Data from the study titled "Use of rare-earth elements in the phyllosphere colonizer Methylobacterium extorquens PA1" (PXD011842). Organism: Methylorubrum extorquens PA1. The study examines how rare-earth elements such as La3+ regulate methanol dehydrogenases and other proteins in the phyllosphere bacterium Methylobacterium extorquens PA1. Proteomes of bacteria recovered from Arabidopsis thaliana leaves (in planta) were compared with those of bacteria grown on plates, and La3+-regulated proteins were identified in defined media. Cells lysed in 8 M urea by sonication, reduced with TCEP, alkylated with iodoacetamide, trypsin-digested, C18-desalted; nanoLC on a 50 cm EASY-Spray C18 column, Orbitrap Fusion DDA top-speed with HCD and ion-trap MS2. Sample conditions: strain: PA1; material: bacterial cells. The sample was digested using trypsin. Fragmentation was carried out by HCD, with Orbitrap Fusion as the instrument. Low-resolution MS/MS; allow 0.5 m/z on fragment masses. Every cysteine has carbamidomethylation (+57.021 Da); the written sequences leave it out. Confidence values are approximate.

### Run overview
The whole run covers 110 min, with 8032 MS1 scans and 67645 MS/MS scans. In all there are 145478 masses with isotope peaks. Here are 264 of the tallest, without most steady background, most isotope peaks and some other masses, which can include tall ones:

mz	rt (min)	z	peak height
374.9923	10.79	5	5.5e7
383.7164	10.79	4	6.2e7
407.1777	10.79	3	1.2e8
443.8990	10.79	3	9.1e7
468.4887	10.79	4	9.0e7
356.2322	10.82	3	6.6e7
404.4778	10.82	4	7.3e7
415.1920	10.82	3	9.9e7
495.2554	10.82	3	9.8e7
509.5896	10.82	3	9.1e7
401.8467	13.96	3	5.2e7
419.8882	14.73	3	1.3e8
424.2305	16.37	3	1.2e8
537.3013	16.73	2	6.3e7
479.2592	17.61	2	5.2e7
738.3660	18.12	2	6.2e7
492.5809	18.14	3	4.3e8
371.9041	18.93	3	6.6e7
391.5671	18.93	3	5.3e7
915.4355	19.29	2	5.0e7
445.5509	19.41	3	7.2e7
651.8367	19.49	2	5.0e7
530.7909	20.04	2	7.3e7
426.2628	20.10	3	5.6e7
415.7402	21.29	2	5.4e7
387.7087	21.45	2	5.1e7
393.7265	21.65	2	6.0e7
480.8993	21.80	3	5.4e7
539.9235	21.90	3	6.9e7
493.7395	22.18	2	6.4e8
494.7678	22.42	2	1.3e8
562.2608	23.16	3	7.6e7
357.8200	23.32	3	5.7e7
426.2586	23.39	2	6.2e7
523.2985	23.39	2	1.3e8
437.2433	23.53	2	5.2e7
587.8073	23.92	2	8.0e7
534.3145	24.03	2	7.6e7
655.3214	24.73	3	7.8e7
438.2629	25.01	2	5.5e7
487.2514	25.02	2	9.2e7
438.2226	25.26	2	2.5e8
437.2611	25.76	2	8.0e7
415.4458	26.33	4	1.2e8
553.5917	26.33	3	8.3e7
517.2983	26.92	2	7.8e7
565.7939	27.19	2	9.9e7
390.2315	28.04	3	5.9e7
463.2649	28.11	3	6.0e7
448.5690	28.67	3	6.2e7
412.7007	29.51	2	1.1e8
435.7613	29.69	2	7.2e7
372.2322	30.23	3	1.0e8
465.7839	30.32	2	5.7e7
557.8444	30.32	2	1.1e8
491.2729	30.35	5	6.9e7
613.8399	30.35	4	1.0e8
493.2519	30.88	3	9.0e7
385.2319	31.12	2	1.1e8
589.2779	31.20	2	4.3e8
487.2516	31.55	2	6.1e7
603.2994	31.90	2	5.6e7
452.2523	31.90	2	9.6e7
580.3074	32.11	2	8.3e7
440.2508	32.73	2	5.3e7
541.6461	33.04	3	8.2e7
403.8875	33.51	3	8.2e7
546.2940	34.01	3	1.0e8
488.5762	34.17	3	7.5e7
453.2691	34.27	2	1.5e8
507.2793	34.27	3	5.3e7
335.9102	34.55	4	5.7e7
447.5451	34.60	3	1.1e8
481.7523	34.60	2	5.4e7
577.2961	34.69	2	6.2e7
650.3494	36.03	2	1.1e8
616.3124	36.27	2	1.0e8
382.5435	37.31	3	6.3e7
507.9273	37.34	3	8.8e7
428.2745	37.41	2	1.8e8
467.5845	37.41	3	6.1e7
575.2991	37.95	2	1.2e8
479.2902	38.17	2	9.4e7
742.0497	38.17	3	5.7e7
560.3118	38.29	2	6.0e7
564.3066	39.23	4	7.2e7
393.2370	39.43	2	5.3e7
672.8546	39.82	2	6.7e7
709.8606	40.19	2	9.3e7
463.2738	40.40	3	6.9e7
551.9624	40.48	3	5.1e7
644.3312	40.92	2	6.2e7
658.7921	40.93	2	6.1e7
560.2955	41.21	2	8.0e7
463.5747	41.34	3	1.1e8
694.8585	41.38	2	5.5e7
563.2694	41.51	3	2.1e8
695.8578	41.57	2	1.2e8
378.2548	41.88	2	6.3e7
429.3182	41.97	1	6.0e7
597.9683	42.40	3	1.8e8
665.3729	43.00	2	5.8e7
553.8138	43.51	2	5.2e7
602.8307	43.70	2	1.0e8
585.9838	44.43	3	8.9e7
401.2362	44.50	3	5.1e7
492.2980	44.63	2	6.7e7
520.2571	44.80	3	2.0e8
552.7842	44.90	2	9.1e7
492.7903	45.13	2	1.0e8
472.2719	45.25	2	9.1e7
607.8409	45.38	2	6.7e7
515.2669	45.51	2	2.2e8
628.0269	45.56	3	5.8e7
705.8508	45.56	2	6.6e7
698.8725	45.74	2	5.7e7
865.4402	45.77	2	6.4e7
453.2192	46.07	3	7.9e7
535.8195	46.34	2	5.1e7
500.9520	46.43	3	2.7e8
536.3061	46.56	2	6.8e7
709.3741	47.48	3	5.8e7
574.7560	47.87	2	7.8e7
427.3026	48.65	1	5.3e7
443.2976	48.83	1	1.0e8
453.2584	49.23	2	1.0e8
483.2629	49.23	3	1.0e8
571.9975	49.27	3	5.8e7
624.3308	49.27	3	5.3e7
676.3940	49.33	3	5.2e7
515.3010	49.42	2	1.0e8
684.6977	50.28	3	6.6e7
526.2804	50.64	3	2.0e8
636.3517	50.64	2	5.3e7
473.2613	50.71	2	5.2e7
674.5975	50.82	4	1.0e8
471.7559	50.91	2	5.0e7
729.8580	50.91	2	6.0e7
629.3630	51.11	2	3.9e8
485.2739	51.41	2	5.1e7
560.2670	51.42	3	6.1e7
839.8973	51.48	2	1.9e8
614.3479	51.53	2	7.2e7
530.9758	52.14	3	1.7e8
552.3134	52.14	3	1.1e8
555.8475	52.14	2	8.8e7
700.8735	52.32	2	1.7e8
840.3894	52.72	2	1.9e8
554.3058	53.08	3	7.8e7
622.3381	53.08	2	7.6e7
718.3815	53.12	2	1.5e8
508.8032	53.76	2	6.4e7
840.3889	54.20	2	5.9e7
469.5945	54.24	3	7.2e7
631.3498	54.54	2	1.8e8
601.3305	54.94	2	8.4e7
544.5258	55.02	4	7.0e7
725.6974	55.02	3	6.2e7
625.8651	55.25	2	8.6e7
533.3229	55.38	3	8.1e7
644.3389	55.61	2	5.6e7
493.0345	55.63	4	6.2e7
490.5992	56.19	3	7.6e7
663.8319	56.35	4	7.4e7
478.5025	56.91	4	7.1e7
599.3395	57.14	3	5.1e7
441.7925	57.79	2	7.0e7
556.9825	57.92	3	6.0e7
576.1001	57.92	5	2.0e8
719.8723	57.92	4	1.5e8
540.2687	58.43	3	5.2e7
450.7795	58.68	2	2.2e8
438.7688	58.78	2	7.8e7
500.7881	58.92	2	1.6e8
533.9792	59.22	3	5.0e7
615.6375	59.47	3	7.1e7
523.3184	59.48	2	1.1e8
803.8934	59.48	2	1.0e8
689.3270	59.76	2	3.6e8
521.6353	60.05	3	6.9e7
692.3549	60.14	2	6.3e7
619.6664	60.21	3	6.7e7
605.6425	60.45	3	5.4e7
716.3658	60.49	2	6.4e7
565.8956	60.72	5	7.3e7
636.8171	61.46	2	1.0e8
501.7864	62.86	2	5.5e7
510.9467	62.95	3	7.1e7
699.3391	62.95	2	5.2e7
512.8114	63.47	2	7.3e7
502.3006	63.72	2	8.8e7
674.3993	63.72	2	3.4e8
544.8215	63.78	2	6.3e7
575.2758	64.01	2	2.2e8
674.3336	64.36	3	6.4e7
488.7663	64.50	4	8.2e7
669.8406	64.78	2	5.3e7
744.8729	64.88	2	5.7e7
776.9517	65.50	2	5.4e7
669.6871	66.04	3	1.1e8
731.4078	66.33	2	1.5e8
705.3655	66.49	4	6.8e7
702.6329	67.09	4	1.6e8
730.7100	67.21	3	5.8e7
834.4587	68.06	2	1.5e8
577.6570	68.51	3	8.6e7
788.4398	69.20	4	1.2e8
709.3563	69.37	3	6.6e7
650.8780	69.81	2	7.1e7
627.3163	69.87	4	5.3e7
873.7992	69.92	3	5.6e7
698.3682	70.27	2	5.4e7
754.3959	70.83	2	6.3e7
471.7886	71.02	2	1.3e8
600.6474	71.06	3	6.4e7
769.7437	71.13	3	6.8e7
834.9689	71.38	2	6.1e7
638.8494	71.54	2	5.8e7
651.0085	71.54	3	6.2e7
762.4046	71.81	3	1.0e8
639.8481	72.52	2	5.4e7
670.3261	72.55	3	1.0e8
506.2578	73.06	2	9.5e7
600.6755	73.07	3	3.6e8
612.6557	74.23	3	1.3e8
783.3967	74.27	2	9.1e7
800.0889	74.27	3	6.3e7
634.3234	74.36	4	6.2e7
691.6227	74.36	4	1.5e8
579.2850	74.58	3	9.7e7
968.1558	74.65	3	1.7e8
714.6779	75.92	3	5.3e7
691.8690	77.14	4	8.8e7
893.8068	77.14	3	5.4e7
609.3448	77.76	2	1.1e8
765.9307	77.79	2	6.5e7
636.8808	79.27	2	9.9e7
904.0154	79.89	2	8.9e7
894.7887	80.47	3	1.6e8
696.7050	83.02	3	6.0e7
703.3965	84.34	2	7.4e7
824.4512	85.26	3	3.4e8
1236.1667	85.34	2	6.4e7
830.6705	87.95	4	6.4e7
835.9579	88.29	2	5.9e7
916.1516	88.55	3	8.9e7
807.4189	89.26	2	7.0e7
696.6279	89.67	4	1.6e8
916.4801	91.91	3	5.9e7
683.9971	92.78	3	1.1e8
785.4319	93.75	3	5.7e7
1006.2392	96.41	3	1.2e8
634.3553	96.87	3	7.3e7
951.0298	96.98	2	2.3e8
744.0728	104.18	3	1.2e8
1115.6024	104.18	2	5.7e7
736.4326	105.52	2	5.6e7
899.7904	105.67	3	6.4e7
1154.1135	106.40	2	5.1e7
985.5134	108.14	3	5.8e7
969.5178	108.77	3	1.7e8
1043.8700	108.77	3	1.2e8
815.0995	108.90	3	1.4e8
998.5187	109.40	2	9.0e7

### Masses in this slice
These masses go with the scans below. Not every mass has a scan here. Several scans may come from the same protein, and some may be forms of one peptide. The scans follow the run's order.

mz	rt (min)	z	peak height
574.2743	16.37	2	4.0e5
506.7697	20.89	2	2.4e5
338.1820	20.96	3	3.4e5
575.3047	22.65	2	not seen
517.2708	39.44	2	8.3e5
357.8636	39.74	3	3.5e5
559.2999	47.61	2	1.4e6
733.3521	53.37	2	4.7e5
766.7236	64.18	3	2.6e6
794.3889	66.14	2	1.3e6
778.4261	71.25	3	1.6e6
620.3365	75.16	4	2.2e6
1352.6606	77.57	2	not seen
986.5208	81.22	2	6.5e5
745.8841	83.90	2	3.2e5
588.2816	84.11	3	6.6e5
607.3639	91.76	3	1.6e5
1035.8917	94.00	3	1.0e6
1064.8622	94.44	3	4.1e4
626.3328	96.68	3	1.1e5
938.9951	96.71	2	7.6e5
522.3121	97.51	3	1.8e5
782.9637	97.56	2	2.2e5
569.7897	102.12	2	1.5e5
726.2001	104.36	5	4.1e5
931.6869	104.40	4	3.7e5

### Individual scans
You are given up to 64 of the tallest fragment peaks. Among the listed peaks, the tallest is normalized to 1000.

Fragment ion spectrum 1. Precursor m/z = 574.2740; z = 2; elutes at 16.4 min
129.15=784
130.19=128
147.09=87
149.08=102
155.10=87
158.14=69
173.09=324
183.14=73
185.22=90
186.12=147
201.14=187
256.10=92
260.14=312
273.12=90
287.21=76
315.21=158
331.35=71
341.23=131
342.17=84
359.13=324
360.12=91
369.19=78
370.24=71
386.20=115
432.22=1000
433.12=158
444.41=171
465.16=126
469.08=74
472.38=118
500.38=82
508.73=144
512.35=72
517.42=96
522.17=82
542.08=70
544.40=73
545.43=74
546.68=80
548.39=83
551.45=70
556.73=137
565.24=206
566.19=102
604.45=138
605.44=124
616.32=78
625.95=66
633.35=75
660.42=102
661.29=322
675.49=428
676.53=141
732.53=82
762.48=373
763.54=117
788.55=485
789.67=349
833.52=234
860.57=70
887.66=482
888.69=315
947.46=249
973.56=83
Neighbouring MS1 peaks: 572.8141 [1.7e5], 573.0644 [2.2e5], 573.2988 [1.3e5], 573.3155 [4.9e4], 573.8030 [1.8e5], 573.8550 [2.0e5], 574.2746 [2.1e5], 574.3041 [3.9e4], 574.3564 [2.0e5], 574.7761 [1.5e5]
Possible sequences:
* LSNATNDPGMK [0.99]
Protein: Catalase (BK022_07855, A0A1S1P294, Methylorubrum extorquens)
What each peak is: 129.15 [y1-18], 147.09 [y1], 173.09 [a2], 183.14 [b2-18], 201.14 [b2], 260.14 [y2-18], 287.21 [a3], 315.21 [b3], 331.35 [y6^2], 369.19 [b4-17], 386.20 [b4], 432.22 [y4], 433.12 [y4 13C], 565.24 [parent-18^2], 661.29 [y6], 762.48 [y7], 763.54 [y7 13C], 833.52 [y8], 947.46 [y9]

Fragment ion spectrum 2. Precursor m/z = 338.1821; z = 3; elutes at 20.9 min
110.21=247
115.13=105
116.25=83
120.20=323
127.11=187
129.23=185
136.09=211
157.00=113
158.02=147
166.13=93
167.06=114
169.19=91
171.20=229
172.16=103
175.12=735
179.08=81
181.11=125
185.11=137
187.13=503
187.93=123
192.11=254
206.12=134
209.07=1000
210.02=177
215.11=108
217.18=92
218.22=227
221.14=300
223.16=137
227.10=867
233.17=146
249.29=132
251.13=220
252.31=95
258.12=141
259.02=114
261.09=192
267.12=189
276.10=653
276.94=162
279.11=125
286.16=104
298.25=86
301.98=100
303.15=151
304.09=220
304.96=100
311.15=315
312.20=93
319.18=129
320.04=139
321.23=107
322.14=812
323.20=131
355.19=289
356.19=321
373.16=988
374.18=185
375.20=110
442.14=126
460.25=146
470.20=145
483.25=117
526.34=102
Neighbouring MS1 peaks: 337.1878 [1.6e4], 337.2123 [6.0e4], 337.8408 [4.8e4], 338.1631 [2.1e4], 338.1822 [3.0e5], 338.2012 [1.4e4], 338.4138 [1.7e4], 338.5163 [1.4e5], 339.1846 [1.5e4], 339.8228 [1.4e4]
Possible sequences:
* AHLFGNPTR [0.98]
Protein: Peptidase S9 prolyl oligopeptidase catalytic domain-containing protein (Q8RPA3, Methylorubrum extorquens)
What each peak is: 120.20 [imm F], 175.12 [y1], 181.11 [a2], 187.13 [y3^2], 209.07 [b2], 258.12 [y2-18], 276.10 [y2], 322.14 [b3], 355.19 [y3-18], 373.16 [y3], 374.18 [y3 13C]

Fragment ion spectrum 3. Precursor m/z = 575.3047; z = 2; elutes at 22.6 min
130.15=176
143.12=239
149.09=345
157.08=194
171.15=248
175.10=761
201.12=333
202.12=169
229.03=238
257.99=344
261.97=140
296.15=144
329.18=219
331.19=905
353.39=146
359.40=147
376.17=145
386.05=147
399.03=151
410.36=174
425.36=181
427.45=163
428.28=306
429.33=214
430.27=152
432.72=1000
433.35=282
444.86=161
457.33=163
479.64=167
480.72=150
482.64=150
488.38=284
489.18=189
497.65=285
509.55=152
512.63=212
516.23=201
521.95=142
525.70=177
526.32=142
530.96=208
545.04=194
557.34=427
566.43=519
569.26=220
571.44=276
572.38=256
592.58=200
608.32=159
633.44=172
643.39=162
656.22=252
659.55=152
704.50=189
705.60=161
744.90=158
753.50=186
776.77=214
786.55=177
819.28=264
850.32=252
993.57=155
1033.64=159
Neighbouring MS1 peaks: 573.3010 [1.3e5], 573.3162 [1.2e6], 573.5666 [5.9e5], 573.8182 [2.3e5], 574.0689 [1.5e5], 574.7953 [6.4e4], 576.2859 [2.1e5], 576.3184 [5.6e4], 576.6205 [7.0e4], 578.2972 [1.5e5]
Possible sequences:
* VGEAAIYDRR [0.99]
Protein: a variant or close relative of Peptidase S9 prolyl oligopeptidase catalytic domain-containing protein (Q8RPA3, Methylorubrum extorquens)
What each peak is: 157.08 [b2], 175.10 [y1], 257.99 [a3], 329.18 [a4], 331.19 [y2], 428.28 [b5], 432.72 [y7^2], 566.43 [parent-18^2], 704.50 [b7 or y5-18], 819.28 [b8], 993.57 [y8]

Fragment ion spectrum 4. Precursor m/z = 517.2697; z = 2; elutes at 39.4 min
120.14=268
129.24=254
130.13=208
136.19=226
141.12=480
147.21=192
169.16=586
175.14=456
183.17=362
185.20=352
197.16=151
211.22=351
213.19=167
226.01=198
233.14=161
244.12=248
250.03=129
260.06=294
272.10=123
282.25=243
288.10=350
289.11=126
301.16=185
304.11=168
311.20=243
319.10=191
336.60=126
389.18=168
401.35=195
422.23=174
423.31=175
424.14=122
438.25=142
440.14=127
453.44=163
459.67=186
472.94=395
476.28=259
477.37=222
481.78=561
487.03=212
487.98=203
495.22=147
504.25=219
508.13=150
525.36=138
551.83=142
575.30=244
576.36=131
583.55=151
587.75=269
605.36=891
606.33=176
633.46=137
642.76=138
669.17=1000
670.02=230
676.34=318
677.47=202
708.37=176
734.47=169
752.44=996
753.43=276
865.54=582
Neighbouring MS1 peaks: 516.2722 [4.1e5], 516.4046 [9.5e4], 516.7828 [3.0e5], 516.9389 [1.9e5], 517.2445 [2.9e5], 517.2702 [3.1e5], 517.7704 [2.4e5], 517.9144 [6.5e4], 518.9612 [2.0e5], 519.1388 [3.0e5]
Possible sequences:
* APLFTAEER [0.99]
Protein: Phosphopantetheine adenylyltransferase (coaD, B7KU03, Methylorubrum extorquens)
What each peak is: 120.14 [imm F], 141.12 [a2], 169.16 [b2], 175.14 [y1], 282.25 [b3], 304.11 [y2], 481.78 [y8^2], 504.25 [y4], 605.36 [y5], 606.33 [y5 13C], 752.44 [y6], 753.43 [y6 13C], 865.54 [y7]

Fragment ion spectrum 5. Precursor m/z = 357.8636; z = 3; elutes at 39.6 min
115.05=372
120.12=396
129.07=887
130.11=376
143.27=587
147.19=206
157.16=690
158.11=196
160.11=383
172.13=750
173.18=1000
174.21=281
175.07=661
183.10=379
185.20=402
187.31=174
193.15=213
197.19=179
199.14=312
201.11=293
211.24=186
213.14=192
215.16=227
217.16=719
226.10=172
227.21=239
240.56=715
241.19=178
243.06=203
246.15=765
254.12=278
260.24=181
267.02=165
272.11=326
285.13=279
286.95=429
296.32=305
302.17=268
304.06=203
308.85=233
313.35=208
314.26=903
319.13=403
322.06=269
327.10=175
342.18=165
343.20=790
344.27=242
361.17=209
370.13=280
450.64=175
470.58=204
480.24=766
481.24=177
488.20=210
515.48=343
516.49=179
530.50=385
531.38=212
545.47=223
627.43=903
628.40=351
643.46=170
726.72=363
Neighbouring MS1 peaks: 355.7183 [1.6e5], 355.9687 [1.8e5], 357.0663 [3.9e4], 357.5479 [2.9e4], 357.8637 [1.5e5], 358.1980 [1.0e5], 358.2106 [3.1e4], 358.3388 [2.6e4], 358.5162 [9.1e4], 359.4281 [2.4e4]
Possible sequences:
* MITVFHAPR [0.99]
Protein: Glutathione S-transferase family protein (KEC54_10540, A0AAX3WM94, Methylorubrum extorquens)
What each peak is: 120.12 [imm F], 175.07 [y1], 217.16 [a2], 240.56 [y4^2], 254.12 [y2-18], 272.11 [y2], 314.26 [y5^2], 343.20 [y3], 480.24 [y4], 481.24 [y4 13C], 627.43 [y5], 628.40 [y5 13C]

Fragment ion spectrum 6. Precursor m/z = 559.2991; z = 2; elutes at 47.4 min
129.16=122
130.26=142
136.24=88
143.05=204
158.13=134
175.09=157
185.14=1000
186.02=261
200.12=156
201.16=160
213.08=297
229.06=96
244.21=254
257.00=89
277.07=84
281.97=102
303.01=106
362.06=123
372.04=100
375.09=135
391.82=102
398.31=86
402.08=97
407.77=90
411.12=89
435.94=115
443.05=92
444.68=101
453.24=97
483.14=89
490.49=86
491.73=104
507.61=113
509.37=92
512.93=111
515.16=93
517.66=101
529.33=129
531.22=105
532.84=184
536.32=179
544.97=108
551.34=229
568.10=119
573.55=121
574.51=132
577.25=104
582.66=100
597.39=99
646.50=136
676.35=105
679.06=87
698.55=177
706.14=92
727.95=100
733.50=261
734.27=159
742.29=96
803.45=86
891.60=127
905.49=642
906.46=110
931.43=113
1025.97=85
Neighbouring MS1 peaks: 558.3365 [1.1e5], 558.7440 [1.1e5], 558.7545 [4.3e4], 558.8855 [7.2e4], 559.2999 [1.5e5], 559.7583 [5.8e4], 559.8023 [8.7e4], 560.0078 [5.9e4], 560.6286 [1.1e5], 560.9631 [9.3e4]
Possible sequences:
* LVGDSSALMPK [0.98]
Protein: Carboxymethylenebutenolidase (Mchl_2140, B7KXB3, Methylorubrum extorquens)
What each peak is: 129.16 [y1-18], 185.14 [a2], 213.08 [b2], 244.21 [y2], 375.09 [y3], 646.50 [y6], 733.50 [y7], 905.49 [y9], 906.46 [y9 13C]

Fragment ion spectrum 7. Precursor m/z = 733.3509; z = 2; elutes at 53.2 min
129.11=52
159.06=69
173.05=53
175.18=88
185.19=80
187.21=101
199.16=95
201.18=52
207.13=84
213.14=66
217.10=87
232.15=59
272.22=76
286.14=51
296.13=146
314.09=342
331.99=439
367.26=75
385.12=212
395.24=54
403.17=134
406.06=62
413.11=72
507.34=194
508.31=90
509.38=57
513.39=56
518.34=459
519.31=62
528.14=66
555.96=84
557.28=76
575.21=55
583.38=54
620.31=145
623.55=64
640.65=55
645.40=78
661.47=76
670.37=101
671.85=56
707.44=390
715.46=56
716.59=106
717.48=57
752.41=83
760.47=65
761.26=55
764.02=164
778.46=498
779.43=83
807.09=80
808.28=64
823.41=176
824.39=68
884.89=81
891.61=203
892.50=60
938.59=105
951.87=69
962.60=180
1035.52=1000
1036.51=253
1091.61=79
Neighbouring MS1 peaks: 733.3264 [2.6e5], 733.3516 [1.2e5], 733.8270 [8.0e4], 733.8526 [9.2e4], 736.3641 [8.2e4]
Possible sequences:
* GTSEEALASLTCAR [0.99]
Protein: Spermidine synthase (KEC54_15595, A0AAX3WAA2, Methylorubrum extorquens)
What each peak is: 159.06 [b2], 175.18 [y1], 507.34 [y4], 508.31 [y4 13C], 557.28 [b6-18], 575.21 [b6], 620.31 [y5], 670.37 [b7-18], 707.44 [y6], 760.47 [y7-18], 778.46 [y7], 779.43 [y7 13C], 891.61 [y8], 892.50 [y8 13C], 962.60 [y9], 1091.61 [y10]

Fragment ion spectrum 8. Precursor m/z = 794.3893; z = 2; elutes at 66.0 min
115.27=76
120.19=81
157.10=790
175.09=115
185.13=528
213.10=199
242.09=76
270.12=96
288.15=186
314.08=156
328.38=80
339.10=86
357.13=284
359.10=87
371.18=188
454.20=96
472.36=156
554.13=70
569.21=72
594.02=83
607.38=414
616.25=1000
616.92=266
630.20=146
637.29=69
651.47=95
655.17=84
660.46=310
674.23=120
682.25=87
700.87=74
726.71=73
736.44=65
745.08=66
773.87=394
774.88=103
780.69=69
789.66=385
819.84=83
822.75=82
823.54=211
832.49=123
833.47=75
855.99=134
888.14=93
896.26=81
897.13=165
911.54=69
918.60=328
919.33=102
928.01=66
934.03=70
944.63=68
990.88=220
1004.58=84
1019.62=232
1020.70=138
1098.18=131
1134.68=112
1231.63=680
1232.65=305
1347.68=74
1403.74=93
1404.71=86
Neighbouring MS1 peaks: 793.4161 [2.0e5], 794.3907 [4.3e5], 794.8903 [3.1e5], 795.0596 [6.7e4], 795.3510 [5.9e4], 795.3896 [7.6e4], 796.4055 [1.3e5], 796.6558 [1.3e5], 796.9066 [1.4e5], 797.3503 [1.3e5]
Possible sequences:
* AIGDPDTEEGMALIR [0.99]
Protein: Peptidase S9 prolyl oligopeptidase catalytic domain-containing protein (Q8RPA3, Methylorubrum extorquens)
What each peak is: 157.10 [a2 or y1-18], 175.09 [y1], 185.13 [b2], 242.09 [b3], 270.12 [y2-18], 288.15 [y2], 339.10 [b4-18], 357.13 [b4], 454.20 [b5], 472.36 [y4], 569.21 [b6], 607.38 [y11-18^2], 616.25 [y11^2], 660.46 [y6], 674.23 [y12^2], 789.66 [y7], 918.60 [y8], 1019.62 [y9], 1020.70 [y9 13C], 1134.68 [y10], 1231.63 [y11], 1232.65 [y11 13C], 1403.74 [y13], 1404.71 [y13 13C]

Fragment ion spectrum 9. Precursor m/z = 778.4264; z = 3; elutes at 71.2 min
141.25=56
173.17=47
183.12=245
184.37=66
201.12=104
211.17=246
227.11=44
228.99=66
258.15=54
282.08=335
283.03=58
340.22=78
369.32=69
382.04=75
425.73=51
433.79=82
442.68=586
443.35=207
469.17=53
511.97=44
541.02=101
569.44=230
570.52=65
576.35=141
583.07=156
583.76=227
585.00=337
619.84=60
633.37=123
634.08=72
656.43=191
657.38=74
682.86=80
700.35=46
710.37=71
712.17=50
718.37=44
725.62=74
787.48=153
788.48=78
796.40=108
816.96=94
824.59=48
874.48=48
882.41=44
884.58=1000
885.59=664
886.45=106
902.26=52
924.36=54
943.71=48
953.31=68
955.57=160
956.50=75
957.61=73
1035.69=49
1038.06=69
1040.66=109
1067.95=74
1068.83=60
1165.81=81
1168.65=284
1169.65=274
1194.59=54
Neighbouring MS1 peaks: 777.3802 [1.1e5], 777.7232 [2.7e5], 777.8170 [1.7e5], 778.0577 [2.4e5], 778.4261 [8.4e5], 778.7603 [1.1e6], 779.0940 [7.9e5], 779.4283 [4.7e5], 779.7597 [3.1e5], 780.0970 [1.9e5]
Possible sequences:
* SLGSARPELEGAPLAPMSPAIIR [0.99]
Protein: Peptidase S9 prolyl oligopeptidase catalytic domain-containing protein (Q8RPA3, Methylorubrum extorquens)
What each peak is: 173.17 [a2], 183.12 [b2-18], 201.12 [b2], 258.15 [b3], 442.68 [y8^2], 569.44 [y5], 570.52 [y5 13C], 583.76 [y11^2], 585.00 [b12^2], 633.37 [b13^2], 656.43 [y6], 657.38 [y6 13C], 725.62 [b15^2], 787.48 [y7], 788.48 [y7 13C], 884.58 [y8], 885.59 [y8 13C], 955.57 [y9], 956.50 [y9 13C], 1040.66 [b10], 1165.81 [y11], 1168.65 [b12]

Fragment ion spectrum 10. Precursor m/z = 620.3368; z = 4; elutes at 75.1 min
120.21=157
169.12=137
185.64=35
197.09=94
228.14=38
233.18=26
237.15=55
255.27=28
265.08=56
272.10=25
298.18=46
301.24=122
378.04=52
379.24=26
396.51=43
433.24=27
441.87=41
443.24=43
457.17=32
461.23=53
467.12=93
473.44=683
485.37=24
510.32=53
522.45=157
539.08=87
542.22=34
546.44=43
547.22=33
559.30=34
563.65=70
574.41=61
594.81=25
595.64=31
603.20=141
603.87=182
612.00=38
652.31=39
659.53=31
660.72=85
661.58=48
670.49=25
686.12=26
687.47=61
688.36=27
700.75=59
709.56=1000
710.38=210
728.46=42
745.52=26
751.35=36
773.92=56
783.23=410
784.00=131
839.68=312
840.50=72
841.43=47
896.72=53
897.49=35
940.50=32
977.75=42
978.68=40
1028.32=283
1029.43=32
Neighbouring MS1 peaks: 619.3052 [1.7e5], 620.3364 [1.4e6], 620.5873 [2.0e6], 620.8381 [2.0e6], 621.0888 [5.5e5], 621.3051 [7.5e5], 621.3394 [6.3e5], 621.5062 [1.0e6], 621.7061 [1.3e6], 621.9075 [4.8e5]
Possible sequences:
* GGIPVTYLLFPDEGHGLVRPANR [0.99]
Protein: Peptidase S9 prolyl oligopeptidase catalytic domain-containing protein (Q8RPA3, Methylorubrum extorquens)
What each peak is: 120.21 [imm F], 228.14 [b3], 272.10 [y2-17], 457.17 [y4], 473.44 [y13^3], 522.45 [y14^3], 539.08 [y10^2], 603.20 [y11^2], 660.72 [y12^2], 709.56 [y13^2], 783.23 [y14^2], 839.68 [y15^2], 977.75 [y17^2], 1028.32 [y18^2]

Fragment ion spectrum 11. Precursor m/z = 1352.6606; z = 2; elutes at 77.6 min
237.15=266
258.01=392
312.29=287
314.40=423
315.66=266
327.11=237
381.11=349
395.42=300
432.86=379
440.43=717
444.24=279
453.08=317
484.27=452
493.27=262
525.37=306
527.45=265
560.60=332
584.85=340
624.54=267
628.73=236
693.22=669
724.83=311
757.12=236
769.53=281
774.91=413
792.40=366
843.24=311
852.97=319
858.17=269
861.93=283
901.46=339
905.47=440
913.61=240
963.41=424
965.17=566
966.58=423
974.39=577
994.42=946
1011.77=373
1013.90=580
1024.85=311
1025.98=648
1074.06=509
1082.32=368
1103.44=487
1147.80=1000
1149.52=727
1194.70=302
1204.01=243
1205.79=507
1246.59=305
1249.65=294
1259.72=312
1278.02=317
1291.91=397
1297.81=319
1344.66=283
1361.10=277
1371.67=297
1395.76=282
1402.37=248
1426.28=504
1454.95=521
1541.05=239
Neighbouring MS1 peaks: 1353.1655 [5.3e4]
Possible sequences: unidentified

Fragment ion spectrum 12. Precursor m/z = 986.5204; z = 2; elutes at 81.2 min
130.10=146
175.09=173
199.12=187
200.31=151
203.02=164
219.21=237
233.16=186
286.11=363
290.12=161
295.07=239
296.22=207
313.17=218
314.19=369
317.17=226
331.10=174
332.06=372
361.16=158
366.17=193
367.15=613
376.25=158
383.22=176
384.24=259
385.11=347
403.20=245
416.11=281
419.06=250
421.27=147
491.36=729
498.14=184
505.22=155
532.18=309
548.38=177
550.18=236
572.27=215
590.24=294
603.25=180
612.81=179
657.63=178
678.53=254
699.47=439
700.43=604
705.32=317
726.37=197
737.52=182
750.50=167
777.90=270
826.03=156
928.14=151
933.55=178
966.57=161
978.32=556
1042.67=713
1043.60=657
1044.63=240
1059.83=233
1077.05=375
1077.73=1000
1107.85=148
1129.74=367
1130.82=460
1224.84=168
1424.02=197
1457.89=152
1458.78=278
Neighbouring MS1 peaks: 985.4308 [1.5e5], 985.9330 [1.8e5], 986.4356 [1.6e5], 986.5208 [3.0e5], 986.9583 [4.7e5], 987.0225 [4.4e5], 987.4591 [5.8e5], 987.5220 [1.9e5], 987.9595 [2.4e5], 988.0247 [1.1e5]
Possible sequences:
* QIAAMGGDVSPFVPSVVAAR [0.99]
Protein: Phosphopantetheine adenylyltransferase (coaD, B7KU03, Methylorubrum extorquens)
What each peak is: 175.09 [y1], 313.17 [b3], 317.17 [y3], 366.17 [b4-18], 384.24 [b4], 572.27 [b6], 699.47 [y7], 726.37 [b8-18], 1042.67 [y10], 1129.74 [y11], 1457.89 [y15]

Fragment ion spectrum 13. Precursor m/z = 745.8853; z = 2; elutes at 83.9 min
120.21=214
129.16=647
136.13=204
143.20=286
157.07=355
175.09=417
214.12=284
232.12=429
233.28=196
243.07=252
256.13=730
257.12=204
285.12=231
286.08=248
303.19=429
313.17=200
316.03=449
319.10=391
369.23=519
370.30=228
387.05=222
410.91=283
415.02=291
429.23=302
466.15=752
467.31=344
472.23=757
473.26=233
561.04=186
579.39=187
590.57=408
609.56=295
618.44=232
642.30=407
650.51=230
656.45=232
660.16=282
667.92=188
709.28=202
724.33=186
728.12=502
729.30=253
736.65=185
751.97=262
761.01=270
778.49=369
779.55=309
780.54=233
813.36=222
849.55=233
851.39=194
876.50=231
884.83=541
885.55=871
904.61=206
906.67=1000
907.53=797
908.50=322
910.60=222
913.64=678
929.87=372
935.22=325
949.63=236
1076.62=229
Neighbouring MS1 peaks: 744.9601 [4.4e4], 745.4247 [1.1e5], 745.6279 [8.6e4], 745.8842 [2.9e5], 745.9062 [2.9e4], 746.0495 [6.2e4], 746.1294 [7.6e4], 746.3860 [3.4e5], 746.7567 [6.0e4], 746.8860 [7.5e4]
Possible sequences: unidentified

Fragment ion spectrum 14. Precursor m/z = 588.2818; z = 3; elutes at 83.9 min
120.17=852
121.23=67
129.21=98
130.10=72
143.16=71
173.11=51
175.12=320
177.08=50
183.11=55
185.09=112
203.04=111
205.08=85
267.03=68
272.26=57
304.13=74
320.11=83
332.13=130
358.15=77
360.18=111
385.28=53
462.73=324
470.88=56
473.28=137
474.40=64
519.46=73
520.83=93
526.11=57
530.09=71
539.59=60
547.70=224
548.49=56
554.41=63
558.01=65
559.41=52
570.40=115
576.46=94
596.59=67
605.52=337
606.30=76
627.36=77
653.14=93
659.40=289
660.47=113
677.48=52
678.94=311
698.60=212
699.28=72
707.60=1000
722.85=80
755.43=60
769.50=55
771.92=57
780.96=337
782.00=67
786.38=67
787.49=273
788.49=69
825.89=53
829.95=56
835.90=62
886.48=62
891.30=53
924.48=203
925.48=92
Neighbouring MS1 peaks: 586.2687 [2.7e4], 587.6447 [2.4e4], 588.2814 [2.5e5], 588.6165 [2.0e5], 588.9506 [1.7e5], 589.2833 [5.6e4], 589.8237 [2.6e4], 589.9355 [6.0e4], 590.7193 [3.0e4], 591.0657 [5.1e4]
Possible sequences:
* DSFGFDGLHQWLANR [0.99]
Protein: Peptidase S9 prolyl oligopeptidase catalytic domain-containing protein (Q8RPA3, Methylorubrum extorquens)
What each peak is: 120.17 [imm F], 175.12 [y1], 185.09 [b2-18], 203.04 [b2], 332.13 [b3-18], 360.18 [y3], 462.73 [y7^2], 473.28 [y4], 519.46 [y8^2], 547.70 [y9^2], 605.52 [y10^2], 659.40 [y5], 660.47 [y5 13C], 678.94 [y11^2], 698.60 [y12-18^2], 707.60 [y12^2], 780.96 [y13^2], 787.49 [y6], 788.49 [y6 13C], 924.48 [y7], 925.48 [y7 13C]

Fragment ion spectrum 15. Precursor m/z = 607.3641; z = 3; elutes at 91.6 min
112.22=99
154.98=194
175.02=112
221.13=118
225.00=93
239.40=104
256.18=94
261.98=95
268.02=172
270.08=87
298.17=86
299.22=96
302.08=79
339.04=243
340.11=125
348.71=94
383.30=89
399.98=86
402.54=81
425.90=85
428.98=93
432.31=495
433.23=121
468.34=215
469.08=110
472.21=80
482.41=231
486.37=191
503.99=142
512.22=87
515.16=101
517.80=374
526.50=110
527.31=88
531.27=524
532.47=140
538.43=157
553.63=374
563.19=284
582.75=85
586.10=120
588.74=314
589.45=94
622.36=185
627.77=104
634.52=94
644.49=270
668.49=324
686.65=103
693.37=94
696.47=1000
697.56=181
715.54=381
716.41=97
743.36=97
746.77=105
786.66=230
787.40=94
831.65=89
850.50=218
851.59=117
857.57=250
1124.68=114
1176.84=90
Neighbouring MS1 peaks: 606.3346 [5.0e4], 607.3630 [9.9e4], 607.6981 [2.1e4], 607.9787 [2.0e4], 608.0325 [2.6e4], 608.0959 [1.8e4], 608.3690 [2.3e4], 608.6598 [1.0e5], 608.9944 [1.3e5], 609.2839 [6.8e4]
Possible sequences:
* RDLTPIPGIAAAIVGLSR [0.99]
Protein: Peptidase S9 prolyl oligopeptidase catalytic domain-containing protein (Q8RPA3, Methylorubrum extorquens)
What each peak is: 348.71 [b6^2], 425.90 [b8^2], 432.31 [y4], 433.23 [y4 13C], 468.34 [b4-18], 482.41 [b9^2], 486.37 [b4], 517.80 [b10^2], 531.27 [y5], 532.47 [y5 13C], 553.63 [b11^2], 563.19 [y12^2], 588.74 [b12^2], 644.49 [y6], 696.47 [b6], 697.56 [b6 13C], 715.54 [y7], 716.41 [y7 13C], 786.66 [y8], 850.50 [b8], 851.59 [b8 13C], 857.57 [y9], 1124.68 [y12], 1176.84 [b12]

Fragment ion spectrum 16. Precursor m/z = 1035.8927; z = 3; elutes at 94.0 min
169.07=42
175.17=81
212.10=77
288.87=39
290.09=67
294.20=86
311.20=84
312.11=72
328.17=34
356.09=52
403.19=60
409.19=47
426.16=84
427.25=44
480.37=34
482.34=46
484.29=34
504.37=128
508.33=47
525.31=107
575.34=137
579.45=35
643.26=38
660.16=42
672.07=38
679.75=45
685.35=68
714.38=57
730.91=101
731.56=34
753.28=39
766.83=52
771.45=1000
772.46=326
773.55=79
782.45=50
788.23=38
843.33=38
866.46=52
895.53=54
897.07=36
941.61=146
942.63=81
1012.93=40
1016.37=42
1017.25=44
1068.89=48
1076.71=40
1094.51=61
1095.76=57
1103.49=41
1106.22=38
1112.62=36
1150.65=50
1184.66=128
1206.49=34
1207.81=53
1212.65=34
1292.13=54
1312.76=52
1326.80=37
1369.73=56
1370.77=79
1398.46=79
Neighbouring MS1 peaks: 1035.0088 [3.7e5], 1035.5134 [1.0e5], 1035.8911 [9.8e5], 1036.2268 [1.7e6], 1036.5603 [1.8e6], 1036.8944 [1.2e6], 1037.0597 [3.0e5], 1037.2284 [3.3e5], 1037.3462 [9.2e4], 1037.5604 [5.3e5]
Possible sequences:
* NPVDVAADLKAPVLGLYGGADQGIPVATIDR [0.99]
Protein: Carboxymethylenebutenolidase (Mchl_2140, B7KXB3, Methylorubrum extorquens)
What each peak is: 175.17 [y1], 212.10 [b2], 290.09 [y2], 294.20 [b3-17], 311.20 [b3], 403.19 [y3], 409.19 [b4-17], 426.16 [b4], 504.37 [y4], 508.33 [b5-17], 525.31 [b5], 575.34 [y5], 685.35 [y14^2], 730.91 [b15^2], 766.83 [y15^2], 771.45 [y7], 772.46 [y7 13C], 782.45 [b8], 866.46 [y8-18], 895.53 [b9], 941.61 [y9], 942.63 [y9 13C], 1094.51 [b11], 1106.22 [y22^2], 1184.66 [y11], 1312.76 [y13], 1369.73 [y14], 1398.46 [y28^2]

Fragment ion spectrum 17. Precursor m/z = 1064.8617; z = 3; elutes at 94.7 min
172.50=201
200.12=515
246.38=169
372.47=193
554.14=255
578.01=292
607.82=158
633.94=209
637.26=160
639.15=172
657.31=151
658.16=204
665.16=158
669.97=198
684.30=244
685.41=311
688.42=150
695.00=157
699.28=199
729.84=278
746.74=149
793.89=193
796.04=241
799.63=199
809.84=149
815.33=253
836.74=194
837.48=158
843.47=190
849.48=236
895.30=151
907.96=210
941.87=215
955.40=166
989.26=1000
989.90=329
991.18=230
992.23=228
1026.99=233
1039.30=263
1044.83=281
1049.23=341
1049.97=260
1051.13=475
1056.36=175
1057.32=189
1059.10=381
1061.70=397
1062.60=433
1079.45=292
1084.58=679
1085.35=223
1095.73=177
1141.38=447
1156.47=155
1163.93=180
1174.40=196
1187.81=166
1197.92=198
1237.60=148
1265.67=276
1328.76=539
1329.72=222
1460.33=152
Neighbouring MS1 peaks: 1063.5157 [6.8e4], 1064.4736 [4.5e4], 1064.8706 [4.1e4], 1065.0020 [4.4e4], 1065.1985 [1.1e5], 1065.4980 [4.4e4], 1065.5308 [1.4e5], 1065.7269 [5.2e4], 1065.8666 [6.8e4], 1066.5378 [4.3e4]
Possible sequences:
* NLPDGSSQLIAPDGANWKPWLTFPPEDAR [0.50]
* another sequence or form [0.50]
Protein: Peptidase S9 prolyl oligopeptidase catalytic domain-containing protein (Q8RPA3, Methylorubrum extorquens), if the peptide is right
What each peak is: 200.12 [a2], 684.30 [y6], 989.26 [y27^3], 1026.99 [y28^3], 1049.23 [y18^2], 1059.10 [parent-18^3], 1079.45 [b11-17], 1084.58 [y19^2], 1141.38 [y20^2], 1197.92 [y21^2], 1328.76 [y11], 1329.72 [y11 13C]

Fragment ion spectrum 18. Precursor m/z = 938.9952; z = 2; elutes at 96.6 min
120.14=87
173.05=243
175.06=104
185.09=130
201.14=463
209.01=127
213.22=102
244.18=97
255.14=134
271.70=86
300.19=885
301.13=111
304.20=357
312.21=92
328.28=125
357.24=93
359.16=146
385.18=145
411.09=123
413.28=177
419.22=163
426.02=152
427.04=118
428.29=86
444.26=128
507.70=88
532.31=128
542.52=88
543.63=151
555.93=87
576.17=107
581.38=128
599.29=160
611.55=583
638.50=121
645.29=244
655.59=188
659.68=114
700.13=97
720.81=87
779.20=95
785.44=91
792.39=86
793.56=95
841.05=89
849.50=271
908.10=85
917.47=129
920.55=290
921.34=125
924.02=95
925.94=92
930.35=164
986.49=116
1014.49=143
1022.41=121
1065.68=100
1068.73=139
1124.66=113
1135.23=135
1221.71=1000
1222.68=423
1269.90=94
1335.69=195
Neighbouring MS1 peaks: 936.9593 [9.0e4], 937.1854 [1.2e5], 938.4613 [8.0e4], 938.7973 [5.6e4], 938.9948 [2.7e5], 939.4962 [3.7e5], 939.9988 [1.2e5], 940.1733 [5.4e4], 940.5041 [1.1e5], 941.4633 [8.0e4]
Possible sequences:
* SLVIENPGFAGFLIDER [0.99]
Protein: Peptidase S9 prolyl oligopeptidase catalytic domain-containing protein (Q8RPA3, Methylorubrum extorquens)
What each peak is: 120.14 [imm F], 173.05 [a2], 175.06 [y1], 201.14 [b2], 300.19 [b3], 304.20 [y2], 413.28 [b4], 419.22 [y3], 532.31 [y4], 611.55 [y11^2], 645.29 [y5], 792.39 [y6], 849.50 [y7], 920.55 [y8], 1124.66 [y10], 1221.71 [y11], 1222.68 [y11 13C], 1335.69 [y12]

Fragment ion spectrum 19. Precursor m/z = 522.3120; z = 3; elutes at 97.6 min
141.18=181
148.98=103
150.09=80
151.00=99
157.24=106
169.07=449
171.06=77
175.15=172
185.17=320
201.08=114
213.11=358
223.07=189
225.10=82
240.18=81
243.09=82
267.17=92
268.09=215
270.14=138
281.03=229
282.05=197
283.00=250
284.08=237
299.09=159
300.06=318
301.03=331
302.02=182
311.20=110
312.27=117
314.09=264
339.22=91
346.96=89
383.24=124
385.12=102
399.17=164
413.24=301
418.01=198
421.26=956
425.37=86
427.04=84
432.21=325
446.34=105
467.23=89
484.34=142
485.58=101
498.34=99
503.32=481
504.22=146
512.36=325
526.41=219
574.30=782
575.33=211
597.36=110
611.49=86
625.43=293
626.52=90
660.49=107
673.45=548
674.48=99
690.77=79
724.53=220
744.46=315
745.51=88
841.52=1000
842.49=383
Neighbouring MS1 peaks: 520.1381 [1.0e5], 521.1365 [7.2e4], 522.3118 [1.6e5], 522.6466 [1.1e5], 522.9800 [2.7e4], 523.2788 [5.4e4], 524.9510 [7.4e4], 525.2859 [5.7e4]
Possible sequences:
* IVVAELVPAVAAWAR [0.99]
Protein: Spermidine synthase (KEC54_15595, A0AAX3WAA2, Methylorubrum extorquens)
What each peak is: 175.15 [y1], 185.17 [a2], 213.11 [b2], 312.27 [b3], 383.24 [b4], 421.26 [y8^2], 432.21 [y3], 484.34 [a5], 503.32 [y4], 504.22 [y4 13C], 512.36 [b5], 574.30 [y5], 575.33 [y5 13C], 625.43 [b6], 626.52 [b6 13C], 660.49 [b13^2], 673.45 [y6], 674.48 [y6 13C], 724.53 [b7], 744.46 [y7], 745.51 [y7 13C], 841.52 [y8], 842.49 [y8 13C]

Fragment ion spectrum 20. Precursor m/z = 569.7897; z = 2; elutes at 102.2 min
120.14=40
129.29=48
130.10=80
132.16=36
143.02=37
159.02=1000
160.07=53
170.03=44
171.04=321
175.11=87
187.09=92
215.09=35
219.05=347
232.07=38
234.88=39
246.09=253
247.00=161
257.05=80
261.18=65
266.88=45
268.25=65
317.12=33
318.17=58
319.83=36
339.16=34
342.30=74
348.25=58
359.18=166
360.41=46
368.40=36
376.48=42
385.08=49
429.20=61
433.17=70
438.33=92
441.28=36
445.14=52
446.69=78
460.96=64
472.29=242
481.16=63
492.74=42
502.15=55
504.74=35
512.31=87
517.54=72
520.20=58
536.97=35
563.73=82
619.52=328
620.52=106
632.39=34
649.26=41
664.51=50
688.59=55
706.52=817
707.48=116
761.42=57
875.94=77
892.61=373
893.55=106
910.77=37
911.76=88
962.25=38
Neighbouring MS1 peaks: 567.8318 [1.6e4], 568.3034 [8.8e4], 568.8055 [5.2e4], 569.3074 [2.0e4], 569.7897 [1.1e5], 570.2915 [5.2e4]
Possible sequences:
* DMWSFLIAR [0.99]
Protein: Catalase (BK022_07855, A0A1S1P294, Methylorubrum extorquens)
What each peak is: 120.14 [imm F], 159.02 [imm W], 175.11 [y1], 219.05 [a2], 246.09 [y2], 342.30 [y3-17], 359.18 [y3], 433.17 [b3], 472.29 [y4], 502.15 [b4-18], 512.31 [y8^2], 520.20 [b4], 619.52 [y5], 620.52 [y5 13C], 649.26 [b5-18], 706.52 [y6], 707.48 [y6 13C], 892.61 [y7]

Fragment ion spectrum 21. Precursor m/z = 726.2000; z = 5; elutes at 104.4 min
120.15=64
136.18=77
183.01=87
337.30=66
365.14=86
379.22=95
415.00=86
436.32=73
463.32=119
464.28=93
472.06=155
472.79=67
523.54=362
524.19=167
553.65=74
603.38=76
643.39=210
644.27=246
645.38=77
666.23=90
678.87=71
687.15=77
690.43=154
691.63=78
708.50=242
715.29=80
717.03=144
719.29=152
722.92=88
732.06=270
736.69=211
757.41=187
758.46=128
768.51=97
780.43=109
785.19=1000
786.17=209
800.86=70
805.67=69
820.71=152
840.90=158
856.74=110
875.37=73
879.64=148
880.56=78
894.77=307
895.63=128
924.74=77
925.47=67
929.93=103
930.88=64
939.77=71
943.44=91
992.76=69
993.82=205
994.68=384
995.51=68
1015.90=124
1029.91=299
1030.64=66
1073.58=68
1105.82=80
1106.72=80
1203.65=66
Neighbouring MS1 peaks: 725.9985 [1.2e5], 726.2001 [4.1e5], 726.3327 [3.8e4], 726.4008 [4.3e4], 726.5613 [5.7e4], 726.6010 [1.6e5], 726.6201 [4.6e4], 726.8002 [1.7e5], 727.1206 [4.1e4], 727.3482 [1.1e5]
Possible sequences:
* SRDGLDLVSYLSRPLDAQAPGPLVLLVHGGPWAR with an M+1 precursor [0.90]
Protein: Peptidase S9 prolyl oligopeptidase catalytic domain-containing protein (Q8RPA3, Methylorubrum extorquens)
What each peak is: 136.18 [imm Y], 379.22 [b7^2], 643.39 [y6], 644.27 [b6], 645.38 [b6 13C], 719.29 [b20^3], 732.06 [b13^2], 736.69 [y14^2], 757.41 [b7], 780.43 [y7], 785.19 [y15^2], 820.71 [y16^2], 840.90 [y24^3], 879.64 [y8], 880.56 [y8 13C], 894.77 [b16^2], 925.47 [b9-18], 929.93 [b17^2], 943.44 [b9], 992.76 [y9], 1029.91 [b19^2], 1105.82 [y10]

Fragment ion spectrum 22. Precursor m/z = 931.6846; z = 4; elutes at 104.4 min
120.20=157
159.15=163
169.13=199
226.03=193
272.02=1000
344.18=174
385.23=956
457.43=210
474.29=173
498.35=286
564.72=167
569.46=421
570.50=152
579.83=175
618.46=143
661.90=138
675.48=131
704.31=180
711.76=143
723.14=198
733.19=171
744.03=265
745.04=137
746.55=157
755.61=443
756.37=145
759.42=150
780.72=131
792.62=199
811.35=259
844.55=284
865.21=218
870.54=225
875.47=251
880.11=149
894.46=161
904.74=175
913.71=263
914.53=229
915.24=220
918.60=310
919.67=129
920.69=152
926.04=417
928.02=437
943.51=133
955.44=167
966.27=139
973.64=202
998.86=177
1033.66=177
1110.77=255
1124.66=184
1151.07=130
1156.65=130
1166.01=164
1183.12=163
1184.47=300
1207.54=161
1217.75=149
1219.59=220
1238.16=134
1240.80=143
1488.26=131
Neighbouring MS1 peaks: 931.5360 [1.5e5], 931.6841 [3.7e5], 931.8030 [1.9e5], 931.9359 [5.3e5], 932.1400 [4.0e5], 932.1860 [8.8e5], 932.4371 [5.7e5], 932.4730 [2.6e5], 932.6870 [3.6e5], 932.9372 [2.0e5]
Possible sequences: unassigned

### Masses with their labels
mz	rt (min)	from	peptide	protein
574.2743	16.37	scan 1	LSNATNDPGMK	Catalase (A0A1S1P294)
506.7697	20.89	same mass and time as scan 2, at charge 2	AHLFGNPTR	Peptidase S9 prolyl oligopeptidase catalytic domain-containing protein (Q8RPA3)
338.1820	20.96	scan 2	AHLFGNPTR	Peptidase S9 prolyl oligopeptidase catalytic domain-containing protein (Q8RPA3)
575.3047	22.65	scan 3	VGEAAIYDRR	a variant or close relative of Peptidase S9 prolyl oligopeptidase catalytic domain-containing protein (Q8RPA3)
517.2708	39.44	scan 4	APLFTAEER	coaD
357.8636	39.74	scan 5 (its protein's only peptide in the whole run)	MITVFHAPR	Glutathione S-transferase family protein (A0AAX3WM94) (rests on one peptide)
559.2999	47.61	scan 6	LVGDSSALMPK	Carboxymethylenebutenolidase (B7KXB3)
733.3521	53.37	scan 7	GTSEEALASLTCAR	Spermidine synthase (A0AAX3WAA2)
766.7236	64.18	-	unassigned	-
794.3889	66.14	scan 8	AIGDPDTEEGMALIR	Peptidase S9 prolyl oligopeptidase catalytic domain-containing protein (Q8RPA3)
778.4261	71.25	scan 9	SLGSARPELEGAPLAPMSPAIIR	Peptidase S9 prolyl oligopeptidase catalytic domain-containing protein (Q8RPA3)
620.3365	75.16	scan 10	GGIPVTYLLFPDEGHGLVRPANR	Peptidase S9 prolyl oligopeptidase catalytic domain-containing protein (Q8RPA3)
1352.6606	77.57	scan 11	unassigned	-
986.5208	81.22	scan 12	QIAAMGGDVSPFVPSVVAAR	coaD
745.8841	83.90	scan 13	unassigned	-
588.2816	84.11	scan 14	DSFGFDGLHQWLANR	Peptidase S9 prolyl oligopeptidase catalytic domain-containing protein (Q8RPA3)
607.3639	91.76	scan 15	RDLTPIPGIAAAIVGLSR	Peptidase S9 prolyl oligopeptidase catalytic domain-containing protein (Q8RPA3)
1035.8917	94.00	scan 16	NPVDVAADLKAPVLGLYGGADQGIPVATIDR	Carboxymethylenebutenolidase (B7KXB3)
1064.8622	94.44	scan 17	NLPDGSSQLIAPDGANWKPWLTFPPEDAR (only a guess)	Peptidase S9 prolyl oligopeptidase catalytic domain-containing protein (Q8RPA3), if the peptide is right
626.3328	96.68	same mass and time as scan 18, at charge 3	SLVIENPGFAGFLIDER	Peptidase S9 prolyl oligopeptidase catalytic domain-containing protein (Q8RPA3)
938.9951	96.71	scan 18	SLVIENPGFAGFLIDER	Peptidase S9 prolyl oligopeptidase catalytic domain-containing protein (Q8RPA3)
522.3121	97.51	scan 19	IVVAELVPAVAAWAR	Spermidine synthase (A0AAX3WAA2)
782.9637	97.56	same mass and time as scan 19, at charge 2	IVVAELVPAVAAWAR	Spermidine synthase (A0AAX3WAA2)
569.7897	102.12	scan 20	DMWSFLIAR	Catalase (A0A1S1P294)
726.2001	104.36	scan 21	SRDGLDLVSYLSRPLDAQAPGPLVLLVHGGPWAR with an M+1 precursor	Peptidase S9 prolyl oligopeptidase catalytic domain-containing protein (Q8RPA3)
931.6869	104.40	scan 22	unassigned	-

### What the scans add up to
- Scans 1 and 20: 2 peptides of Catalase (BK022_07855, A0A1S1P294, Methylorubrum extorquens). These scans cover residues 169-188 of its 285 residues.
- Scans 2, 3, 8, 9, 10, 14, 15, 18 and 21: 9 peptides of Peptidase S9 prolyl oligopeptidase catalytic domain-containing protein (Q8RPA3, Methylorubrum extorquens) or of its close relatives. Scan 17 may belong here too.
- Scans 4 and 12: 2 peptides of Phosphopantetheine adenylyltransferase (coaD, B7KU03, Methylorubrum extorquens). These scans cover residues 44-52 and 140-159 of its 167 residues.
- Scans 6 and 16: 2 peptides of Carboxymethylenebutenolidase (Mchl_2140, B7KXB3, Methylorubrum extorquens). These scans cover residues 196-237 of its 291 residues.
- Scans 7 and 19: 2 peptides of Spermidine synthase (KEC54_15595, A0AAX3WAA2, Methylorubrum extorquens). These scans cover residues 43-56 and 89-103 of its 223 residues.